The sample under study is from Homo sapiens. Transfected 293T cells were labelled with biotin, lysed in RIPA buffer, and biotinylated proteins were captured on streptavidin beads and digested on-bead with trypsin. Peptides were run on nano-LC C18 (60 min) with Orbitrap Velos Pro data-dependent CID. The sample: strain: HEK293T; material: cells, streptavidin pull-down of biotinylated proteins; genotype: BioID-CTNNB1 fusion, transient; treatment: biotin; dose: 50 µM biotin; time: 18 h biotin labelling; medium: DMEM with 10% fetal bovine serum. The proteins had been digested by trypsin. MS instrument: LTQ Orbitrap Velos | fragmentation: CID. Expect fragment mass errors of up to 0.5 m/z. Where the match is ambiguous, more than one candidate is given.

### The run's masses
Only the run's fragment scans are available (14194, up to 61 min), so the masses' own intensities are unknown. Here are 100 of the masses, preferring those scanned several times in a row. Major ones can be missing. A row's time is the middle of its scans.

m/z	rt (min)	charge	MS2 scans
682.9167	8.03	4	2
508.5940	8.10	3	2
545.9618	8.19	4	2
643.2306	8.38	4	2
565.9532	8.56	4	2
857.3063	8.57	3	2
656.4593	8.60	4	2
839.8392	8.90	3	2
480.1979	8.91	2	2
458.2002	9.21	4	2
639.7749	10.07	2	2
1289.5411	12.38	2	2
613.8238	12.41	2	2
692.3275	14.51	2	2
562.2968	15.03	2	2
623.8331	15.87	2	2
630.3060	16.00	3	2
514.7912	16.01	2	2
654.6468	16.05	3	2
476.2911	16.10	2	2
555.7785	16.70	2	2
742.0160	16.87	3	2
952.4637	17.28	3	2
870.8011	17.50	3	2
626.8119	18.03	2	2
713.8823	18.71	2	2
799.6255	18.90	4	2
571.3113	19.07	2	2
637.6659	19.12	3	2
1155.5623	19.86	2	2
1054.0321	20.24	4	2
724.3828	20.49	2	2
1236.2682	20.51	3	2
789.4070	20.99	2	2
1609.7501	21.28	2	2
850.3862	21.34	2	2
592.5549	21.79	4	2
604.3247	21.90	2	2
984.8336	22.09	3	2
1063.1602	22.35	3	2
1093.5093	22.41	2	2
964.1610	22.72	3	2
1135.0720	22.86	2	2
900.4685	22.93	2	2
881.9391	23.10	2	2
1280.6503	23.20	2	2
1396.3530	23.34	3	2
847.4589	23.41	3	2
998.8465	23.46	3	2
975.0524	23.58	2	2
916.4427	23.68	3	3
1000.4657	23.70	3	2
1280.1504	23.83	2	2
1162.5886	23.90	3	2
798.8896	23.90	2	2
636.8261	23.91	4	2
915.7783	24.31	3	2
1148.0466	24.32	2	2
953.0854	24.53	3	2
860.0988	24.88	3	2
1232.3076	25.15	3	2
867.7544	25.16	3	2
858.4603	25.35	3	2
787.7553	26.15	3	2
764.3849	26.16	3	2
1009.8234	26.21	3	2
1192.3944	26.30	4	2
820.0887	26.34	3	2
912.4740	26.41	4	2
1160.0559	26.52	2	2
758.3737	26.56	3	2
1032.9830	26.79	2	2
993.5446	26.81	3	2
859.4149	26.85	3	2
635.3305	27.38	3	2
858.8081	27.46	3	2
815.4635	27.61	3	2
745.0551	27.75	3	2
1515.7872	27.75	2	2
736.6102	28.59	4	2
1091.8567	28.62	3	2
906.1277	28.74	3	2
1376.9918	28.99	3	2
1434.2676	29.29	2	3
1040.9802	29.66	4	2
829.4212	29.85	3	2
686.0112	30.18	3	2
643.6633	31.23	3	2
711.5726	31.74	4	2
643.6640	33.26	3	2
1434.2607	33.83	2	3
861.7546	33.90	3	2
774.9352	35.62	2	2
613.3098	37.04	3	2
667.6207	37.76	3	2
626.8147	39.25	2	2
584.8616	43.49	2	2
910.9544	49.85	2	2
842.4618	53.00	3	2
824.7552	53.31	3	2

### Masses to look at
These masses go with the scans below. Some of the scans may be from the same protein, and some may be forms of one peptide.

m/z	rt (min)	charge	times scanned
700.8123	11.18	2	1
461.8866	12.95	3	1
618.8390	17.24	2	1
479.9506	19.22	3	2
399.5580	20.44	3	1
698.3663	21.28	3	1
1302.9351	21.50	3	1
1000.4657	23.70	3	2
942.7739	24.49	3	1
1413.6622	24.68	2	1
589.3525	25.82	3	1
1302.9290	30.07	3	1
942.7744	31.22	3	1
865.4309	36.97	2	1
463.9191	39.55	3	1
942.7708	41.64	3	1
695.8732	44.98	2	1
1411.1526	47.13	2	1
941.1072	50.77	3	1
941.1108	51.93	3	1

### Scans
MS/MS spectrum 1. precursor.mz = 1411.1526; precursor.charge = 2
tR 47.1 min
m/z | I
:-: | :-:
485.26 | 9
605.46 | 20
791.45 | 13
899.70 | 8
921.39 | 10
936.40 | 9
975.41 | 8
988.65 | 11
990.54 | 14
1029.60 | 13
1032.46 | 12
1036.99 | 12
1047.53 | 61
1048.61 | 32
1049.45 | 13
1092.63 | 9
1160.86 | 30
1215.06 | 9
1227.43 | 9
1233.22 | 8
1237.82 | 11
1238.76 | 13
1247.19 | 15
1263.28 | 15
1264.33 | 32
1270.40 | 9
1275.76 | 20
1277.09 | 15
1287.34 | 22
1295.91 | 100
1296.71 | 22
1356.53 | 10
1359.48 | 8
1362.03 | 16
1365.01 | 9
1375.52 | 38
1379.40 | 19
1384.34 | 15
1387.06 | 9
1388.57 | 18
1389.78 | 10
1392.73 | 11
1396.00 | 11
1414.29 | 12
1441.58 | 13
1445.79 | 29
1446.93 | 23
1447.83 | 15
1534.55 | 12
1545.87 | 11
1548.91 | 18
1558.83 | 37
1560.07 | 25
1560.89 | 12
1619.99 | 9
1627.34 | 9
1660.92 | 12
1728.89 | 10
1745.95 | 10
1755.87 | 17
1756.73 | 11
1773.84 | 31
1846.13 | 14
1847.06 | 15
Fragment ions:
| m/z | ion |
|---|---|
| 605.46 | y5 |
| 791.45 | y7 |
| 990.54 | y9 |
| 1047.53 | y10 |
| 1160.86 | y11 |
| 1275.76 | y12 |
| 1388.57 | y13 |
| 1445.79 | y14 |
| 1558.83 | y15 |
| 1846.13 | y18 |
| 1247.19 | y23²⁺ |
| 1295.91 | y24²⁺ |
| 975.41 | b8 |
| 1375.52 | b12 |
| 1545.87 | b14 |
| 1660.92 | b15 |
| 1773.84 | b16 |
| 1029.60 | y10-H2O |
| 1755.87 | b16-H2O |
| 1048.61 | y10 iso1 |
| 1446.93 | y14 iso1 |
| 1756.73 | b16-H2O iso1 |
| 1847.06 | y18 iso1 |
Hits: {"TEPM(+15.99)AWNETADLGLDIGAQGEPLGYR as its M+1 isotope": "35%"}
From: Catenin beta-1 (CTNNB1, P35222), if the peptide is right

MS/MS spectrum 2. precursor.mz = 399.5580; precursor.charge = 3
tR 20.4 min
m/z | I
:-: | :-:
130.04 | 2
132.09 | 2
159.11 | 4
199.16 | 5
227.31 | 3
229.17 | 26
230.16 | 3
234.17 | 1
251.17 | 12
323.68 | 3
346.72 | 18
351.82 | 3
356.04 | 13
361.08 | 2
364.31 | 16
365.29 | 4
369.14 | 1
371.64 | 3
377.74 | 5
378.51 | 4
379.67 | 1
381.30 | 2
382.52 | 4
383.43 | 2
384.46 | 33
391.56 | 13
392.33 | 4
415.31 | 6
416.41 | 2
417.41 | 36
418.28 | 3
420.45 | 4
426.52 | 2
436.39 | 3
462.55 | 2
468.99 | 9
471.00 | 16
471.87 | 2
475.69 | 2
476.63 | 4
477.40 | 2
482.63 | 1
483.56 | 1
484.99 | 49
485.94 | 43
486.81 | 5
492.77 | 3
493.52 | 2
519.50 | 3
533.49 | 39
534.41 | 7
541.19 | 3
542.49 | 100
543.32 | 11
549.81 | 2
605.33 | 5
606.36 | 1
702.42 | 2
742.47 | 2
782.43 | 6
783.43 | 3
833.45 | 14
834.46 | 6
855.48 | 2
Fragment ions:
| m/z | ion |
|---|---|
| 132.09 | y1 |
| 229.17 | y2 |
| 415.31 | y3 |
| 833.45 | y7 |
| 417.41 | y7²⁺ |
| 542.49 | y9²⁺ |
| 227.31 | b2 |
| 364.31 | b3 |
| 782.43 | b7 |
| 391.56 | b7²⁺ |
| 484.99 | b8²⁺ |
| 533.49 | b9²⁺ |
| 199.16 | a2 |
| 356.04 | b9³⁺ or y9-H2O³⁺ |
| 159.11 | W immonium |
| 365.29 | b3 iso1 |
| 416.41 | y3 iso1 |
| 783.43 | b7 iso1 |
| 834.46 | y7 iso1 |
Hits: {"LLHPPSHWPL": "99%"}
From: Catenin beta-1 (CTNNB1, P35222)

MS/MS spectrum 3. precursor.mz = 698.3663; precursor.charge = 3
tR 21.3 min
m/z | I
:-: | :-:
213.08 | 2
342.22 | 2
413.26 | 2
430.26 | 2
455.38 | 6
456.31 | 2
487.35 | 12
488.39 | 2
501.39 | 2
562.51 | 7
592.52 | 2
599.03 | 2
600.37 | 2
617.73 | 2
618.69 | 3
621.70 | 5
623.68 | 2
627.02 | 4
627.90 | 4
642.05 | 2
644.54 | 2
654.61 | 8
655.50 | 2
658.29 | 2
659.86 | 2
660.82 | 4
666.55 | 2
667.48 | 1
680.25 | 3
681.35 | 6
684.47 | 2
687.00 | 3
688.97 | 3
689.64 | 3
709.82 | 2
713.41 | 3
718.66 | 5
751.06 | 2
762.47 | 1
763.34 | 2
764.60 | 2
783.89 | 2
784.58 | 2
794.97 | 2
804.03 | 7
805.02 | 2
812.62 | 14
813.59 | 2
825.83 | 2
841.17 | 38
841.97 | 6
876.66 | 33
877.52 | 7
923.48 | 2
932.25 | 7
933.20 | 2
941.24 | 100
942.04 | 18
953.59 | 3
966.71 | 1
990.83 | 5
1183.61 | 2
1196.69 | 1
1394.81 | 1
Fragment ions:
| m/z | ion |
|---|---|
| 487.35 | y4 |
| 953.59 | y8 |
| 618.69 | y11²⁺ |
| 654.61 | y12²⁺ |
| 718.66 | y13²⁺ |
| 783.89 | y14²⁺ |
| 812.62 | y15²⁺ |
| 841.17 | y16²⁺ |
| 876.66 | y17²⁺ |
| 941.24 | y18²⁺ |
| 627.90 | y18³⁺ |
| 990.83 | y19²⁺ |
| 660.82 | y19³⁺ |
| 213.08 | b2 |
| 687.00 | b14-H2O²⁺ |
| 488.39 | y4 iso1 |
Hits: {"IVEAGGMQALGLHLTDPSQR": "99%"}
From: Catenin beta-1 (CTNNB1, P35222)

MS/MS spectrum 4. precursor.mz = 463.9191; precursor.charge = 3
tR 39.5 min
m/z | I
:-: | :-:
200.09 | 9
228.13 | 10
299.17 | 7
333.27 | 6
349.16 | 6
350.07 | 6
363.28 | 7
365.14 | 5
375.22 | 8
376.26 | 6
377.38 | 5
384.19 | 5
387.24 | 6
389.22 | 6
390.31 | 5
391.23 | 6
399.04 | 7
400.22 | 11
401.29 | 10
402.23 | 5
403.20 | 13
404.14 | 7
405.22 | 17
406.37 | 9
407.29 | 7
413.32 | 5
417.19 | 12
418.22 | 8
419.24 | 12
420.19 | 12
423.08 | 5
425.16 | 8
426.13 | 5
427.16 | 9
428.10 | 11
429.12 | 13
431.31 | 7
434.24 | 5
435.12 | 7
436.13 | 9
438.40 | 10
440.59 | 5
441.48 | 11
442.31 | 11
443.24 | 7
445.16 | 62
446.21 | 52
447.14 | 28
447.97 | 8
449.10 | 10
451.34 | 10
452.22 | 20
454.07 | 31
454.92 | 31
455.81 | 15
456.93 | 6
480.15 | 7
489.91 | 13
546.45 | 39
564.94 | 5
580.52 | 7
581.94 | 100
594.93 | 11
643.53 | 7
Fragment ions:
| m/z | ion |
|---|---|
| 438.40 | y8²⁺ |
| 489.91 | y9²⁺ |
| 546.45 | y10²⁺ |
| 581.94 | y11²⁺ |
| 228.13 | b2 |
| 299.17 | b3 |
| 200.09 | a2 |
Hits: {"NLALCPANHAPLR": "90%"}
From: Catenin beta-1 (CTNNB1, P35222)

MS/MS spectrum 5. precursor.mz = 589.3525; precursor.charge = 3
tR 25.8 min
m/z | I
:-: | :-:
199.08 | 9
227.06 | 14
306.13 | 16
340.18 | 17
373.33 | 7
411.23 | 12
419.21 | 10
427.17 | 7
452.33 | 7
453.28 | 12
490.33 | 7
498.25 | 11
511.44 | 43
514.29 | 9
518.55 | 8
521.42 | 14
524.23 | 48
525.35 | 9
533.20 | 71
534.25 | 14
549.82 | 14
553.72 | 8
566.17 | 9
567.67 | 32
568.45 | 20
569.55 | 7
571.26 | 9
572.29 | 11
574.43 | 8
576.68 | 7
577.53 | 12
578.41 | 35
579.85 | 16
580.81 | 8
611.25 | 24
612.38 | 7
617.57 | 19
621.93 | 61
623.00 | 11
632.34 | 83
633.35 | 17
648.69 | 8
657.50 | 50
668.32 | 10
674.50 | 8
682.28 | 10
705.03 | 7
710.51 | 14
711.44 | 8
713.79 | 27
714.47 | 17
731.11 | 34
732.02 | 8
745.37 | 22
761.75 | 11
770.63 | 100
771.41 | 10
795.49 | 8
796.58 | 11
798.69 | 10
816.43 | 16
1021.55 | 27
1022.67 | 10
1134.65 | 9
Fragment ions:
| m/z | ion |
|---|---|
| 306.13 | y2 |
| 419.21 | y3 |
| 533.20 | y4 |
| 632.34 | y5 |
| 745.37 | y6 |
| 373.33 | y6²⁺ |
| 816.43 | y7 |
| 521.42 | y9²⁺ |
| 549.82 | y10²⁺ |
| 578.41 | y11²⁺ |
| 621.93 | y12²⁺ |
| 657.50 | y13²⁺ |
| 713.79 | y14²⁺ |
| 770.63 | y15²⁺ |
| 227.06 | b2 |
| 340.18 | b3 |
| 453.28 | b4 |
| 524.23 | b5 |
| 611.25 | b6 |
| 668.32 | b7 |
| 1021.55 | b11 |
| 511.44 | b11²⁺ |
| 1134.65 | b12 |
| 567.67 | b12²⁺ |
| 617.57 | b13²⁺ |
| 674.50 | b14²⁺ |
| 731.11 | b15²⁺ |
| 796.58 | b16²⁺ |
| 705.03 | y14-H2O²⁺ |
| 199.08 | a2 |
| 525.35 | b5 iso1 |
| 534.25 | y4 iso1 |
| 612.38 | b6 iso1 |
| 633.35 | y5 iso1 |
| 1022.67 | b11 iso1 |
Hits: {"LIILASGGPQALVNIMR": "99%"}
From: Catenin beta-1 (CTNNB1, P35222)

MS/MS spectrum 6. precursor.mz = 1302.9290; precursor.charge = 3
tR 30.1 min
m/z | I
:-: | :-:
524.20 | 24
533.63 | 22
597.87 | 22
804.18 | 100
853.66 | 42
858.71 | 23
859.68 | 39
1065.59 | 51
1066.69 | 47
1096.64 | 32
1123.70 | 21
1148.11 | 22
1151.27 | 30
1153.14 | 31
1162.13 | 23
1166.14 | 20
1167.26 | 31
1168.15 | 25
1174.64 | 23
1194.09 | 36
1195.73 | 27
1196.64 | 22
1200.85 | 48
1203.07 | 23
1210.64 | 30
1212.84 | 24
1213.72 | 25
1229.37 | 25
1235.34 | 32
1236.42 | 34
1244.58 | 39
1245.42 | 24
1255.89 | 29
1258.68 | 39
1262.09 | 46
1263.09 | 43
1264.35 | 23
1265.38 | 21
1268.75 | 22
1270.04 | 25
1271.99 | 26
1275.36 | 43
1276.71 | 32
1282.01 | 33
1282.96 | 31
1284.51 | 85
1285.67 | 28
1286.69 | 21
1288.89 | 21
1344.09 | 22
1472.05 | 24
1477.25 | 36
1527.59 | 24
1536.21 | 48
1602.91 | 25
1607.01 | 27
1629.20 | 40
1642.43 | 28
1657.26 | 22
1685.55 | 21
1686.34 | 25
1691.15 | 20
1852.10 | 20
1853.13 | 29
Fragment ions:
| m/z | ion |
|---|---|
| 853.66 | y8 |
| 1065.59 | y10 |
| 533.63 | y10²⁺ |
| 597.87 | y11²⁺ |
| 1607.01 | y15 |
| 804.18 | y15²⁺ |
| 1096.64 | y20²⁺ |
| 1153.14 | y21²⁺ |
| 1210.64 | y22²⁺ |
| 1536.21 | y27²⁺ |
| 1629.20 | y29²⁺ |
| 1657.26 | y30²⁺ |
| 1167.26 | y32³⁺ |
| 1151.27 | b20²⁺ |
| 1527.59 | b27²⁺ |
Hits: {"YDEEGGGEEDQDYDLSQLQ(+0.98)QPDTVEPDAIKPVGIR": "15%", "YDEEGGGEEDQDYDLSQLQQ(+0.98)PDTVEPDAIKPVGIR": "15%", "YDEEGGGEEDQDYDLSQ(+0.98)LQQPDTVEPDAIKPVGIR": "10%"}
From: Cadherin-2 (CDH2, P19022), if the peptide is right

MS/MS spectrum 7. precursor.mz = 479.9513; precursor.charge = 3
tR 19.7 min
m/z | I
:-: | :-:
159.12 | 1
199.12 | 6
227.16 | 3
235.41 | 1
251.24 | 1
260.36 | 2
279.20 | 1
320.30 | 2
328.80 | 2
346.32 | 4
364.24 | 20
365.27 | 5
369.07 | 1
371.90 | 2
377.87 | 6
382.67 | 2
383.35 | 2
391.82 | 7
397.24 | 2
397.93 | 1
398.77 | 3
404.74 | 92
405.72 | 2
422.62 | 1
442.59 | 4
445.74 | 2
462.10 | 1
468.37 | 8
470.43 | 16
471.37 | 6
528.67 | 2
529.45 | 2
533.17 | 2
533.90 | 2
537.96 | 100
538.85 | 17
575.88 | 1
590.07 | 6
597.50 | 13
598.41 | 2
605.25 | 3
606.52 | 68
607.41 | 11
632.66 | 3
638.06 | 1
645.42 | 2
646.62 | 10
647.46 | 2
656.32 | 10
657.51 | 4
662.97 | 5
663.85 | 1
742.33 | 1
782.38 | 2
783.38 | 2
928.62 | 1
Compared with scan 2, the neutral mass is about 241.18 Da heavier. Shared peaks include scan 2's b2, b3, b7 and b7²⁺. Moved by the same mass, divided by the ion's charge: that scan's y2 to 470.43 (y4 here), y3 to 656.32 (y5 here), y7²⁺ to 537.96 (y9²⁺ here), y9²⁺ to 662.97 (y11²⁺ here).
Fragment ions:
| m/z | ion |
|---|---|
| 470.43 | y4 |
| 656.32 | y5 |
| 397.24 | y6²⁺ |
| 537.96 | y9²⁺ |
| 606.52 | y10²⁺ |
| 404.74 | y10³⁺ |
| 662.97 | y11²⁺ |
| 227.16 | b2 |
| 364.24 | b3 |
| 782.38 | b7 |
| 391.82 | b7²⁺ |
| 590.07 | b10²⁺ |
| 646.62 | b11²⁺ |
| 597.50 | y10-H2O²⁺ |
| 346.32 | b3-H2O |
| 199.12 | a2 |
| 365.27 | b3 iso1 |
| 471.37 | y4 iso1 |
| 657.51 | y5 iso1 |
Hits: {"LLHPPSHWPLIK": "99%"}
From: Catenin beta-1 (CTNNB1, P35222)

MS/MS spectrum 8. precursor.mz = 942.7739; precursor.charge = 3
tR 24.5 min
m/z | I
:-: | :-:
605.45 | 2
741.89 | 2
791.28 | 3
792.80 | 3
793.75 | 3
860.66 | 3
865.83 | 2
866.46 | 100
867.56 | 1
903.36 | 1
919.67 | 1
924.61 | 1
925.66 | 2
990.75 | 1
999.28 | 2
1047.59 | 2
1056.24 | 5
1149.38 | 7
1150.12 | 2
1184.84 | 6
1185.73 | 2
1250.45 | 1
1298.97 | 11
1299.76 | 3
Fragment ions:
| m/z | ion |
|---|---|
| 605.45 | y5 |
| 1047.59 | y10 |
| 999.28 | y19²⁺ |
| 1056.24 | y20²⁺ |
| 1149.38 | y21²⁺ |
| 1184.84 | y22²⁺ |
| 1298.97 | y24²⁺ |
| 925.66 | y18-H2O²⁺ |
Hits: {"TEPMAWNETADLGLDIGAQGEPLGYR with a sodium ion in place of a proton (+21.982 Da) (unlocalised)": "40%"}
From: Catenin beta-1 (CTNNB1, P35222), if the peptide is right

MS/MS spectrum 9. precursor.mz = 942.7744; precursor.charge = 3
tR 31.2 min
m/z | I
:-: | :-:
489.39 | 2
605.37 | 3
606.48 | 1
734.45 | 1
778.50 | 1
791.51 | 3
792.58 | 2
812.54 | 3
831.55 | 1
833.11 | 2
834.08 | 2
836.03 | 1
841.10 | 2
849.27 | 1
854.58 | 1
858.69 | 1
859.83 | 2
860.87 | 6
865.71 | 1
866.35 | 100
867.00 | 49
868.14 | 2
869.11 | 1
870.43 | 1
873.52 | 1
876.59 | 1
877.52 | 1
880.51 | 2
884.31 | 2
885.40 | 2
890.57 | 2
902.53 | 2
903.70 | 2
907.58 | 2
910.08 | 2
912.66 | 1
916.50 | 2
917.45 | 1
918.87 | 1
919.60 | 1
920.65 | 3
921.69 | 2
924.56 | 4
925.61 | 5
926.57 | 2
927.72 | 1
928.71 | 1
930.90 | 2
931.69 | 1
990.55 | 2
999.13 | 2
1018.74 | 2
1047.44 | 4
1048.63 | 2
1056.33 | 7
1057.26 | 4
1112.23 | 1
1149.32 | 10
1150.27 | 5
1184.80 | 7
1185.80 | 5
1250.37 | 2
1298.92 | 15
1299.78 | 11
Fragment ions:
| m/z | ion |
|---|---|
| 605.37 | y5 |
| 791.51 | y7 |
| 999.13 | y19²⁺ |
| 1056.33 | y20²⁺ |
| 1149.32 | y21²⁺ |
| 1184.80 | y22²⁺ |
| 1298.92 | y24²⁺ |
| 902.53 | y8-NH3 |
| 925.61 | y18-H2O²⁺ |
| 606.48 | y5 iso1 |
| 792.58 | y7 iso1 |
Hits: {"TEPMAWNETADLGLDIGAQGEPLGYR plus a sodium ion in place of a proton (+21.982 Da), site not determined": "90%"}
From: Catenin beta-1 (CTNNB1, P35222)

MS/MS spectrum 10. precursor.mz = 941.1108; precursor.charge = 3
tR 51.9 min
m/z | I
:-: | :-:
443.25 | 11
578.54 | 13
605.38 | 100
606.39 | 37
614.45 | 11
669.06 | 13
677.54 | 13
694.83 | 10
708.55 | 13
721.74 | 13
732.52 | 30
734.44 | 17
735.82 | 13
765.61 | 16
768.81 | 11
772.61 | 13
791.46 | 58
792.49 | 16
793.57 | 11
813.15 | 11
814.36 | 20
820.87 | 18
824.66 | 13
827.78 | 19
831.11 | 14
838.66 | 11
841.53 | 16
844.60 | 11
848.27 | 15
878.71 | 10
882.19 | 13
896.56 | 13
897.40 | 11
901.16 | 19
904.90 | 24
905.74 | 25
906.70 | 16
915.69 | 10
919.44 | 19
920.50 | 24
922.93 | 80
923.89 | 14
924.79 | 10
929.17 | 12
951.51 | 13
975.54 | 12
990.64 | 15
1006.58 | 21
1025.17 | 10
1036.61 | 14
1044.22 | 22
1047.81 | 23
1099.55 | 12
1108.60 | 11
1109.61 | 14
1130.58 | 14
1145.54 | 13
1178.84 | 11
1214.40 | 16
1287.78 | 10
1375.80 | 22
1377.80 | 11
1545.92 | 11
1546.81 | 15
Fragment ions:
| m/z | ion |
|---|---|
| 605.38 | y5 |
| 734.44 | y6 |
| 791.46 | y7 |
| 919.44 | y8 |
| 990.64 | y9 |
| 694.83 | y13²⁺ |
| 732.52 | b6 |
| 975.54 | b8 |
| 1375.80 | b12 |
| 1545.92 | b14 |
| 831.11 | b15²⁺ |
| 951.51 | b18²⁺ |
| 1044.22 | b20²⁺ |
| 1108.60 | b21²⁺ |
| 1130.58 | b10-NH3 |
| 878.71 | b16-H2O²⁺ |
| 1006.58 | b19-H2O²⁺ |
| 606.39 | y5 iso1 |
| 792.49 | y7 iso1 |
Hits: {"TEPM(+15.99)AWNETADLGLDIGAQGEPLGYR as its M+1 isotope": "40%"}
From: Catenin beta-1 (CTNNB1, P35222), if the peptide is right

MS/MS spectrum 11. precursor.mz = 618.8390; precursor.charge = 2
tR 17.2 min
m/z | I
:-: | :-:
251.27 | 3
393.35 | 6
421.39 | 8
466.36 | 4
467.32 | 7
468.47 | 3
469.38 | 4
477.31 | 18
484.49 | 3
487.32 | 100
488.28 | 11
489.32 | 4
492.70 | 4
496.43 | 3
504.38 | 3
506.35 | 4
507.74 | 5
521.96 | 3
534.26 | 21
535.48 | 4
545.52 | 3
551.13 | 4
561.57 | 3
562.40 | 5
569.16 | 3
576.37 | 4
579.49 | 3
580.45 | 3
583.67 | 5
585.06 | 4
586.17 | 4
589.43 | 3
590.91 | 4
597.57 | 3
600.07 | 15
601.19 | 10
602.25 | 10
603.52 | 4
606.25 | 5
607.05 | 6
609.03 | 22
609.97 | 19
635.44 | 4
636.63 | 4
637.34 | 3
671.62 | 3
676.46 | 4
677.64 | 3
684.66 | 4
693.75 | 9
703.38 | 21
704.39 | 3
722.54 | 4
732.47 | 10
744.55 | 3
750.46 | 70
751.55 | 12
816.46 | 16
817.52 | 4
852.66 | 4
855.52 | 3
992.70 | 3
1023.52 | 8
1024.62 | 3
Fragment ions:
| m/z | ion |
|---|---|
| 487.32 | y4 |
| 703.38 | y6 |
| 816.46 | y7 |
| 477.31 | y8²⁺ |
| 421.39 | b4 |
| 635.44 | b6 |
| 750.46 | b7 |
| 469.38 | y4-H2O |
| 732.47 | b7-H2O |
| 393.35 | a4 |
| 506.35 | a5 |
| 534.26 | b5 or y9²⁺ |
| 488.28 | y4 iso1 |
| 704.39 | y6 iso1 |
| 751.55 | b7 iso1 |
| 817.52 | y7 iso1 |
Hits: {"LGLHLTDPSQR": "99%"}
From: Catenin beta-1 (CTNNB1, P35222)

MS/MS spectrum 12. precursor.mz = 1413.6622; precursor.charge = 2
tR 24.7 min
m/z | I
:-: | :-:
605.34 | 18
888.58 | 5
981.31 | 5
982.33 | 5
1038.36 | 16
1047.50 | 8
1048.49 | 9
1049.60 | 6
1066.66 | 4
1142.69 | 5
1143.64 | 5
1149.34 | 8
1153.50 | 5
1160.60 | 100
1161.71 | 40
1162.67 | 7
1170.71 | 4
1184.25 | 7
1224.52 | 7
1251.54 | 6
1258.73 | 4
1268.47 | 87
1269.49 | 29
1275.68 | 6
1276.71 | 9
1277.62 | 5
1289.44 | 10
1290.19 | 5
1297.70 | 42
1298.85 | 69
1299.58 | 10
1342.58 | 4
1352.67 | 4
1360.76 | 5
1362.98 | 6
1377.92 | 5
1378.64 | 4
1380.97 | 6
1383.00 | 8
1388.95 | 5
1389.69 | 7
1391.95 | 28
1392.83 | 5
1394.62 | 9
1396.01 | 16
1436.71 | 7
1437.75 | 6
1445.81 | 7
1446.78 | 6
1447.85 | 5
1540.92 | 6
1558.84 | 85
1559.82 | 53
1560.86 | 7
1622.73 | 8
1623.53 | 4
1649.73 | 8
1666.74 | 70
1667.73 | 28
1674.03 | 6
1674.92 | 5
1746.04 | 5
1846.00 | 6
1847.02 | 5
The same neutral mass as scan 9, in a different charge state, but 7 min earlier. A modification may sit on another residue here, which would move the fragments between the two sites. Shared peaks include that scan's y5, y21²⁺ and y24²⁺.
Fragment ions:
| m/z | ion |
|---|---|
| 605.34 | y5 |
| 1047.50 | y10 |
| 1160.60 | y11 |
| 1275.68 | y12 |
| 1445.81 | y14 |
| 1558.84 | y15 |
| 1846.00 | y18 |
| 1149.34 | y21²⁺ |
| 1298.85 | y24²⁺ |
| 981.31 | b8 |
| 1153.50 | b10 |
| 1268.47 | b11 |
| 1666.74 | b15 |
| 1143.64 | y11-NH3 |
| 1540.92 | y15-H2O |
| 1251.54 | b11-NH3 |
| 1649.73 | b15-NH3 |
| 1161.71 | y11 iso1 |
| 1269.49 | b11 iso1 |
| 1446.78 | y14 iso1 |
| 1559.82 | y15 iso1 |
| 1667.73 | b15 iso1 |
| 1847.02 | y18 iso1 |
Hits: {"TEPMAWNETADLGLDIGAQGEPLGYR, carrying a sodium ion in place of a proton (+21.982 Da) at an undetermined site": "90%"}
From: Catenin beta-1 (CTNNB1, P35222)

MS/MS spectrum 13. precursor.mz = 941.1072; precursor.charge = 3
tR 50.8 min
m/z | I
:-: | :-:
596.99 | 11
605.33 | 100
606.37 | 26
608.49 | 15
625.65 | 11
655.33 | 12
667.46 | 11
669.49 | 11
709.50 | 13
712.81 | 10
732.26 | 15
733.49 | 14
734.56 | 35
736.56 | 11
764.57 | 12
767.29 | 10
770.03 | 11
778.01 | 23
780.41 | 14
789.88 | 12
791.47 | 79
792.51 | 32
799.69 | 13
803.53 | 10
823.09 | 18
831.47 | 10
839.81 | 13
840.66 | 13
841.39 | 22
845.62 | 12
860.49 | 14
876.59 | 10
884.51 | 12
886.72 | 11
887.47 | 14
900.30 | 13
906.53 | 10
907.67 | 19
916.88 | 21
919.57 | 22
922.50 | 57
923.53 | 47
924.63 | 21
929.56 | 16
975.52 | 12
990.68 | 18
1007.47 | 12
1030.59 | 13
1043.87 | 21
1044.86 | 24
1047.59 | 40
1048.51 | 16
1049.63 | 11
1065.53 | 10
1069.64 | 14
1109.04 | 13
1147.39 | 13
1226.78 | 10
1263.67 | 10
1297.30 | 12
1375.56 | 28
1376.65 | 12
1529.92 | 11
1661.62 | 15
Fragment ions:
| m/z | ion |
|---|---|
| 605.33 | y5 |
| 734.56 | y6 |
| 791.47 | y7 |
| 919.57 | y8 |
| 990.68 | y9 |
| 1047.59 | y10 |
| 780.41 | y15²⁺ |
| 732.26 | b6 |
| 1263.67 | b11 |
| 1661.62 | b15 |
| 831.47 | b15²⁺ |
| 1044.86 | b20²⁺ |
| 1109.04 | b21²⁺ |
| 1030.59 | y10-NH3 |
| 907.67 | b17-H2O²⁺ |
| 606.37 | y5 iso1 |
| 792.51 | y7 iso1 |
| 1048.51 | y10 iso1 |
Hits: {"TEPM(+15.99)AWN(+0.98)ETADLGLDIGAQGEPLGYR": "50%", "TEPM(+15.99)AWNETADLGLDIGAQGEPLGYR as its M+1 isotope": "25%"}
From: Catenin beta-1 (CTNNB1, P35222), if the peptide is right

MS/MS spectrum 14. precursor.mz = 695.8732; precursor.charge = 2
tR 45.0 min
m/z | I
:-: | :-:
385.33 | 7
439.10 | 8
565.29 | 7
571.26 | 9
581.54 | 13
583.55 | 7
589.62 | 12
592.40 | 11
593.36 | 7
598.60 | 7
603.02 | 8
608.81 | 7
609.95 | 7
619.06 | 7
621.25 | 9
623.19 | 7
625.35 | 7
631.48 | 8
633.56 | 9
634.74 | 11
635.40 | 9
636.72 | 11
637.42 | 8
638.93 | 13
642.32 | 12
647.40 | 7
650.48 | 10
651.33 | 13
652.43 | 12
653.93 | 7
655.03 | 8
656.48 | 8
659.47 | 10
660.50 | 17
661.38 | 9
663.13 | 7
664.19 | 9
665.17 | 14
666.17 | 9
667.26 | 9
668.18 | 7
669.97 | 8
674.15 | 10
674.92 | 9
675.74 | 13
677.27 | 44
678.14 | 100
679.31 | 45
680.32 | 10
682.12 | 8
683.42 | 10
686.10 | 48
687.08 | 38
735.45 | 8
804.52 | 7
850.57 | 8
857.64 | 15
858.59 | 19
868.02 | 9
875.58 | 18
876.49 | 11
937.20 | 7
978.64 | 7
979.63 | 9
Fragment ions:
| m/z | ion |
|---|---|
| 385.33 | y3 |
| 875.58 | y8 |
| 978.64 | y9 |
| 683.42 | b7 |
| 686.10 | parent-H2O²⁺ |
| 876.49 | y8 iso1 |
Hits: {"NLALCPANHAPLR as its M+1 isotope": "35%", "N[+0.9840]LALCPANHAPLR": "10%"}
From: Catenin beta-1 (CTNNB1, P35222), if the peptide is right

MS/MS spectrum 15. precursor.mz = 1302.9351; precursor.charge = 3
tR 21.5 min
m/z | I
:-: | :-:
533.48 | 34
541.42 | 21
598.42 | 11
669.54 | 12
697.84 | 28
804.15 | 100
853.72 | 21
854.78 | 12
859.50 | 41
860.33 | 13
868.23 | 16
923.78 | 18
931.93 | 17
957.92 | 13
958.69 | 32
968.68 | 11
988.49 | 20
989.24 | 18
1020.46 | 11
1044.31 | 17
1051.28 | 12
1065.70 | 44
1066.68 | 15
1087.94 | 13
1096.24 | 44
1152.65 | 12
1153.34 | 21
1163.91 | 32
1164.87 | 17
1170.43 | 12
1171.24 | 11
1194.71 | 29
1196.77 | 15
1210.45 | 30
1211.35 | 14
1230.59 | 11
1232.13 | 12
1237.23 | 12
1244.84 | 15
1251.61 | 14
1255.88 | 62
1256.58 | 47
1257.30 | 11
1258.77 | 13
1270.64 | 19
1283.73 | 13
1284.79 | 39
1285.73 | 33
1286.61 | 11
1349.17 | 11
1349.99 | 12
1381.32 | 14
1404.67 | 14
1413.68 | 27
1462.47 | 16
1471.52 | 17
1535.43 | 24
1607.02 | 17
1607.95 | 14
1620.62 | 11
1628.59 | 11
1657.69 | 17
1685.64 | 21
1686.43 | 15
Fragment ions:
| m/z | ion |
|---|---|
| 541.42 | y5 |
| 669.54 | y6 |
| 853.72 | y8 |
| 968.68 | y9 |
| 1065.70 | y10 |
| 533.48 | y10²⁺ |
| 1194.71 | y11 |
| 1607.02 | y15 |
| 804.15 | y15²⁺ |
| 868.23 | y16²⁺ |
| 931.93 | y17²⁺ |
| 988.49 | y18²⁺ |
| 1096.24 | y20²⁺ |
| 1152.65 | y21²⁺ |
| 1349.17 | y24²⁺ |
| 1413.68 | y25²⁺ |
| 1657.69 | y30²⁺ |
| 1257.30 | b22²⁺ |
| 1462.47 | y26-H2O²⁺ |
| 1210.45 | b11 or y22²⁺ |
| 1471.52 | y26²⁺ or b13-NH3 |
| 854.78 | y8 iso1 |
| 1066.68 | y10 iso1 |
| 1607.95 | y15 iso1 |
Hits: {"YDEEGGGEEDQ(+0.98)DYDLSQLQQPDTVEPDAIKPVGIR": "45%", "YDEEGGGEEDQDYDLSQLQQPDTVEPDAIKPVGIR as its M+1 isotope": "45%", "YDEEGGGEEDQDYDLSQ(+0.98)LQQPDTVEPDAIKPVGIR": "5%"}
From: Cadherin-2 (CDH2, P19022)

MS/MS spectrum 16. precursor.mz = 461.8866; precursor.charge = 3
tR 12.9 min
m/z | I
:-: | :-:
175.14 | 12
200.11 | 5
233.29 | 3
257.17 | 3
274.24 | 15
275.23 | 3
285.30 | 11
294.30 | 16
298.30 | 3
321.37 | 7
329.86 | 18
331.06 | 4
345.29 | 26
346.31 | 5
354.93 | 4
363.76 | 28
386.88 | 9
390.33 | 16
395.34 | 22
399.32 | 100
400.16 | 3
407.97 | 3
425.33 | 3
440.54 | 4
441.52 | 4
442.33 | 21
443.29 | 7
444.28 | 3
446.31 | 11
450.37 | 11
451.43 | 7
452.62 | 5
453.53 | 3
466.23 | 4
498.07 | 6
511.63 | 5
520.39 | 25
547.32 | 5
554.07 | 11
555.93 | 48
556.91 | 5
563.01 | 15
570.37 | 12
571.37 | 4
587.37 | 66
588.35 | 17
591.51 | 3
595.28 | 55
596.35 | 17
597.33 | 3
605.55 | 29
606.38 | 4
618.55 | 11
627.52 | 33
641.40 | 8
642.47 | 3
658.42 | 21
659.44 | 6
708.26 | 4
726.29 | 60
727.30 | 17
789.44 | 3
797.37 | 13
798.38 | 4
Fragment ions:
| m/z | ion |
|---|---|
| 175.14 | y1 |
| 274.24 | y2 |
| 345.29 | y3 |
| 587.37 | y5 |
| 294.30 | y5²⁺ |
| 658.42 | y6 |
| 329.86 | y6²⁺ |
| 789.44 | y7 |
| 466.23 | b4 |
| 595.28 | b5 |
| 726.29 | b6 |
| 363.76 | b6²⁺ |
| 797.37 | b7 |
| 399.32 | b7²⁺ |
| 520.39 | b9²⁺ |
| 555.93 | b10²⁺ |
| 605.55 | b11²⁺ |
| 257.17 | y2-NH3 |
| 442.33 | y4-NH3 |
| 570.37 | y5-NH3 |
| 641.40 | y6-NH3 |
| 390.33 | b7-H2O²⁺ |
| 395.34 | y7²⁺ or b3 |
| 443.29 | y4-NH3 iso1 |
| 571.37 | y5-NH3 iso1 |
| 588.35 | y5 iso1 |
| 596.35 | b5 iso1 |
| 642.47 | y6-NH3 iso1 |
| 659.44 | y6 iso1 |
| 727.30 | b6 iso1 |
| 798.38 | b7 iso1 |
Hits: {"HQEAEMAQNAVR": "99%"}
From: Catenin beta-1 (CTNNB1, P35222)

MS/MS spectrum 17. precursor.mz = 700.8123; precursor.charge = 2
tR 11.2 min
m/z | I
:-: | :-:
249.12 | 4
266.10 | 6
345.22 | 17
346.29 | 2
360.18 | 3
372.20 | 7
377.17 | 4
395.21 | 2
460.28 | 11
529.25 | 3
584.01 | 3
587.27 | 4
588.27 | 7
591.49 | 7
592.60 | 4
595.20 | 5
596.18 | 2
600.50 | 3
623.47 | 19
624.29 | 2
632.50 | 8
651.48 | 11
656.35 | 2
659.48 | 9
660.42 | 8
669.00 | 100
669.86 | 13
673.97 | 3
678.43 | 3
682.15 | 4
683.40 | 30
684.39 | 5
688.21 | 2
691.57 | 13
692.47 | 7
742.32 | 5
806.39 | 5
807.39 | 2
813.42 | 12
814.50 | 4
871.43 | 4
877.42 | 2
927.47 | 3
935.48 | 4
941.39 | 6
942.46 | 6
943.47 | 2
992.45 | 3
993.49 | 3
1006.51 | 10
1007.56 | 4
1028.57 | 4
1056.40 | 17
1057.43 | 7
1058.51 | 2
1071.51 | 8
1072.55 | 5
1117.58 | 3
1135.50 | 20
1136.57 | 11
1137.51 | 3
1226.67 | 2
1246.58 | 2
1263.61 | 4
Against scan 16, this peptide measures about 16.97 Da heavier. Shared peaks include that scan's b5 and y3. Shifted by that mass: that scan's y7 to 806.39.
Fragment ions:
| m/z | ion |
|---|---|
| 345.22 | y3 |
| 460.28 | y4 |
| 588.27 | y5 |
| 659.48 | y6 |
| 806.39 | y7 |
| 935.48 | y8 |
| 1006.51 | y9 |
| 1135.50 | y10 |
| 1263.61 | y11 |
| 266.10 | b2 |
| 395.21 | b3 |
| 595.20 | b5 |
| 742.32 | b6 |
| 813.42 | b7 |
| 941.39 | b8 |
| 1056.40 | b9 |
| 1117.58 | y10-H2O |
| 1246.58 | y11-NH3 |
| 623.47 | y11-H2O²⁺ |
| 249.12 | b2-NH3 |
| 377.17 | b3-H2O |
| 691.57 | parent-H2O²⁺ |
| 596.18 | b5 iso1 |
| 807.39 | y7 iso1 |
| 814.50 | b7 iso1 |
| 1007.56 | y9 iso1 |
| 1057.43 | b9 iso1 |
| 1136.57 | y10 iso1 |
Hits: {"HQEAEM(+15.99)AQN(+0.98)AVR": "98%"}
From: Catenin beta-1 (CTNNB1, P35222)

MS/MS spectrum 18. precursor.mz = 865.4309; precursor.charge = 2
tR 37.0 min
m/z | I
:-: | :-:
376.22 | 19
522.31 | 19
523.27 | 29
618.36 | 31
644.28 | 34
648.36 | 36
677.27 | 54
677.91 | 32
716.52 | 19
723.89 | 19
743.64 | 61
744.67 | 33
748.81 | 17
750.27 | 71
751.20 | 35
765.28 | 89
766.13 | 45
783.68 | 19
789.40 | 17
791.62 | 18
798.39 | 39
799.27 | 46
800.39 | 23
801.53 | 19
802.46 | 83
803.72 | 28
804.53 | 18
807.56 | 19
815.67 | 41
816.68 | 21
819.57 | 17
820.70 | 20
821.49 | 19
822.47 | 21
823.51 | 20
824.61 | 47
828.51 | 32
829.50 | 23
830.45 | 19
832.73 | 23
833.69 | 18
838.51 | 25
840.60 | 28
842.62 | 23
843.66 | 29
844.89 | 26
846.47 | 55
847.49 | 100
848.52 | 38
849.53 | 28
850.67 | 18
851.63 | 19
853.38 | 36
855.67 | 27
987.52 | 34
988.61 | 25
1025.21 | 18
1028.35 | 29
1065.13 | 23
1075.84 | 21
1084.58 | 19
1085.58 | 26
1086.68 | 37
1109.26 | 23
Fragment ions:
| m/z | ion |
|---|---|
| 743.64 | y7 |
| 1086.68 | y10 |
| 644.28 | b6 |
| 987.52 | b9 |
| 1084.58 | b10 |
| 840.60 | b8-H2O |
| 744.67 | y7 iso1 |
| 988.61 | b9 iso1 |
Hits: {"AGDREDITEPAICALR": "90%"}
From: Catenin beta-1 (CTNNB1, P35222)

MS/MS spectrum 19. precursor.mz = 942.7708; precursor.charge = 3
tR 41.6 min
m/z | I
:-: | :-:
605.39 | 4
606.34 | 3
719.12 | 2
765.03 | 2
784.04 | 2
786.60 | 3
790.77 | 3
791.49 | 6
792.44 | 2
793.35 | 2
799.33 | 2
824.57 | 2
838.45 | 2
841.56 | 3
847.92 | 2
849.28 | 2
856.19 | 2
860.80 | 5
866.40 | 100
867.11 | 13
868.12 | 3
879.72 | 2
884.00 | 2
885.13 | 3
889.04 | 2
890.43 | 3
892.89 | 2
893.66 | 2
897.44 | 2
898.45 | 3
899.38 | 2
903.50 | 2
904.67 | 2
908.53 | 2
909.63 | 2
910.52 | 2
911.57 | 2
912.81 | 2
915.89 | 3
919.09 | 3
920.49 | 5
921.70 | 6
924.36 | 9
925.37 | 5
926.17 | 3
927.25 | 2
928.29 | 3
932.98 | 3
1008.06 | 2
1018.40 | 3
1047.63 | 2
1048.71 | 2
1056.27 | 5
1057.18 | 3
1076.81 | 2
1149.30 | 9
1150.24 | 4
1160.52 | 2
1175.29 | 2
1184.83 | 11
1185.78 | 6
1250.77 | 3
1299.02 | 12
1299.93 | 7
Fragment ions:
| m/z | ion |
|---|---|
| 605.39 | y5 |
| 791.49 | y7 |
| 884.00 | y17²⁺ |
| 1149.30 | y21²⁺ |
| 1184.83 | y22²⁺ |
| 1299.02 | y24²⁺ |
| 792.44 | y7 iso1 |
Hits: {"TEPMAWNETADLGLDIGAQGEPLGYR, carrying a sodium ion in place of a proton (+21.982 Da) at an undetermined site": "40%"}
From: Catenin beta-1 (CTNNB1, P35222), if the peptide is right

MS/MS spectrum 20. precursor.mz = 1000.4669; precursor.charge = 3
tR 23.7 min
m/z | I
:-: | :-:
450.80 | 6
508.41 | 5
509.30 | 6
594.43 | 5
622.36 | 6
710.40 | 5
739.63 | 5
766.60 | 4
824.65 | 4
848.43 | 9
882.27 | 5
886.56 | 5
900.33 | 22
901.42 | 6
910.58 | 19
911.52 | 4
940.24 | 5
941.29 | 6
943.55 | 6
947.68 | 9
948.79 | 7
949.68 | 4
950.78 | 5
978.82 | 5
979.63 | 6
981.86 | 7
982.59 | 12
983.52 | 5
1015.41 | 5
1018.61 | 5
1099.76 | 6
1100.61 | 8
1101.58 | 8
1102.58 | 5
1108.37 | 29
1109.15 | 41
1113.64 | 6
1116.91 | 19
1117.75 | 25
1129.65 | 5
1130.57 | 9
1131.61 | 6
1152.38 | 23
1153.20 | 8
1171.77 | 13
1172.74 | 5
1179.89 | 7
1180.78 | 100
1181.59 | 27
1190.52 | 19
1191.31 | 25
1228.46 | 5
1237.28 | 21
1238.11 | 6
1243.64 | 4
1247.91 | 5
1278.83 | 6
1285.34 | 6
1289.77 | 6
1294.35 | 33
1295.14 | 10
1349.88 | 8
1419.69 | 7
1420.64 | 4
Fragment ions:
| m/z | ion |
|---|---|
| 900.33 | y9 |
| 1109.15 | y21²⁺ |
| 1152.38 | y22²⁺ |
| 1180.78 | y23²⁺ |
| 1294.35 | y25²⁺ |
| 509.30 | b5-NH3 |
| 622.36 | b6-NH3 |
| 901.42 | y9 iso1 |
Hits: {"IGIQNLGSPLWGDDICCAENGGNSHSLTK": "90%"}
From: Elongator complex protein 4 (ELP4, Q96EB1)

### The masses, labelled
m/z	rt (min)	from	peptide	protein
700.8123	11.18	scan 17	HQEAEM(+15.99)AQN(+0.98)AVR	CTNNB1
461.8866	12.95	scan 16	HQEAEMAQNAVR	CTNNB1
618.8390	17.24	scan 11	LGLHLTDPSQR	CTNNB1
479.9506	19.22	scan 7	LLHPPSHWPLIK	CTNNB1
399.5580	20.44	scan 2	LLHPPSHWPL	CTNNB1
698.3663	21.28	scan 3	IVEAGGMQALGLHLTDPSQR	CTNNB1
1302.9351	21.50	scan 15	YDEEGGGEEDQ(+0.98)DYDLSQLQQPDTVEPDAIKPVGIR (modification uncertain)	CDH2
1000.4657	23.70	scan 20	IGIQNLGSPLWGDDICCAENGGNSHSLTK	ELP4
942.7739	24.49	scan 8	TEPMAWNETADLGLDIGAQGEPLGYR + a sodium ion in place of a proton (+21.982 Da) (site open) (only a guess)	CTNNB1, if the peptide is right
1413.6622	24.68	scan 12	TEPMAWNETADLGLDIGAQGEPLGYR plus a sodium ion in place of a proton (+21.982 Da), site not determined	CTNNB1
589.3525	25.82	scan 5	LIILASGGPQALVNIMR	CTNNB1
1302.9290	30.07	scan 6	YDEEGGGEEDQDYDLSQLQ(+0.98)QPDTVEPDAIKPVGIR (only a guess)	CDH2, if the peptide is right
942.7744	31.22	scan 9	TEPMAWNETADLGLDIGAQGEPLGYR with a sodium ion in place of a proton (+21.982 Da) (unlocalised)	CTNNB1
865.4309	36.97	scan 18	AGDREDITEPAICALR	CTNNB1
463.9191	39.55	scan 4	NLALCPANHAPLR	CTNNB1
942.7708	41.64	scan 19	TEPMAWNETADLGLDIGAQGEPLGYR and a sodium ion in place of a proton (+21.982 Da), position not fixed by the fragments (only a guess)	CTNNB1, if the peptide is right
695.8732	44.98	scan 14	NLALCPANHAPLR as its M+1 isotope (only a guess)	CTNNB1, if the peptide is right
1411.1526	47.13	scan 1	TEPM(+15.99)AWNETADLGLDIGAQGEPLGYR as its M+1 isotope (only a guess)	CTNNB1, if the peptide is right
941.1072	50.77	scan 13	TEPM(+15.99)AWN(+0.98)ETADLGLDIGAQGEPLGYR (only a guess)	CTNNB1, if the peptide is right
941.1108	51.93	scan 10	TEPM(+15.99)AWNETADLGLDIGAQGEPLGYR as its M+1 isotope (only a guess)	CTNNB1, if the peptide is right

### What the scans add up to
- Scans 2, 3, 4, 5, 7, 9, 11, 12, 16, 17 and 18: 9 peptides of Catenin beta-1 (CTNNB1, P35222). These scans cover residues 313-329, 357-376, 454-469, 475-486, 497-508, 516-528 and 685-710 of its 781 residues. Scans 1, 8, 10, 13, 14 and 19 may belong here too.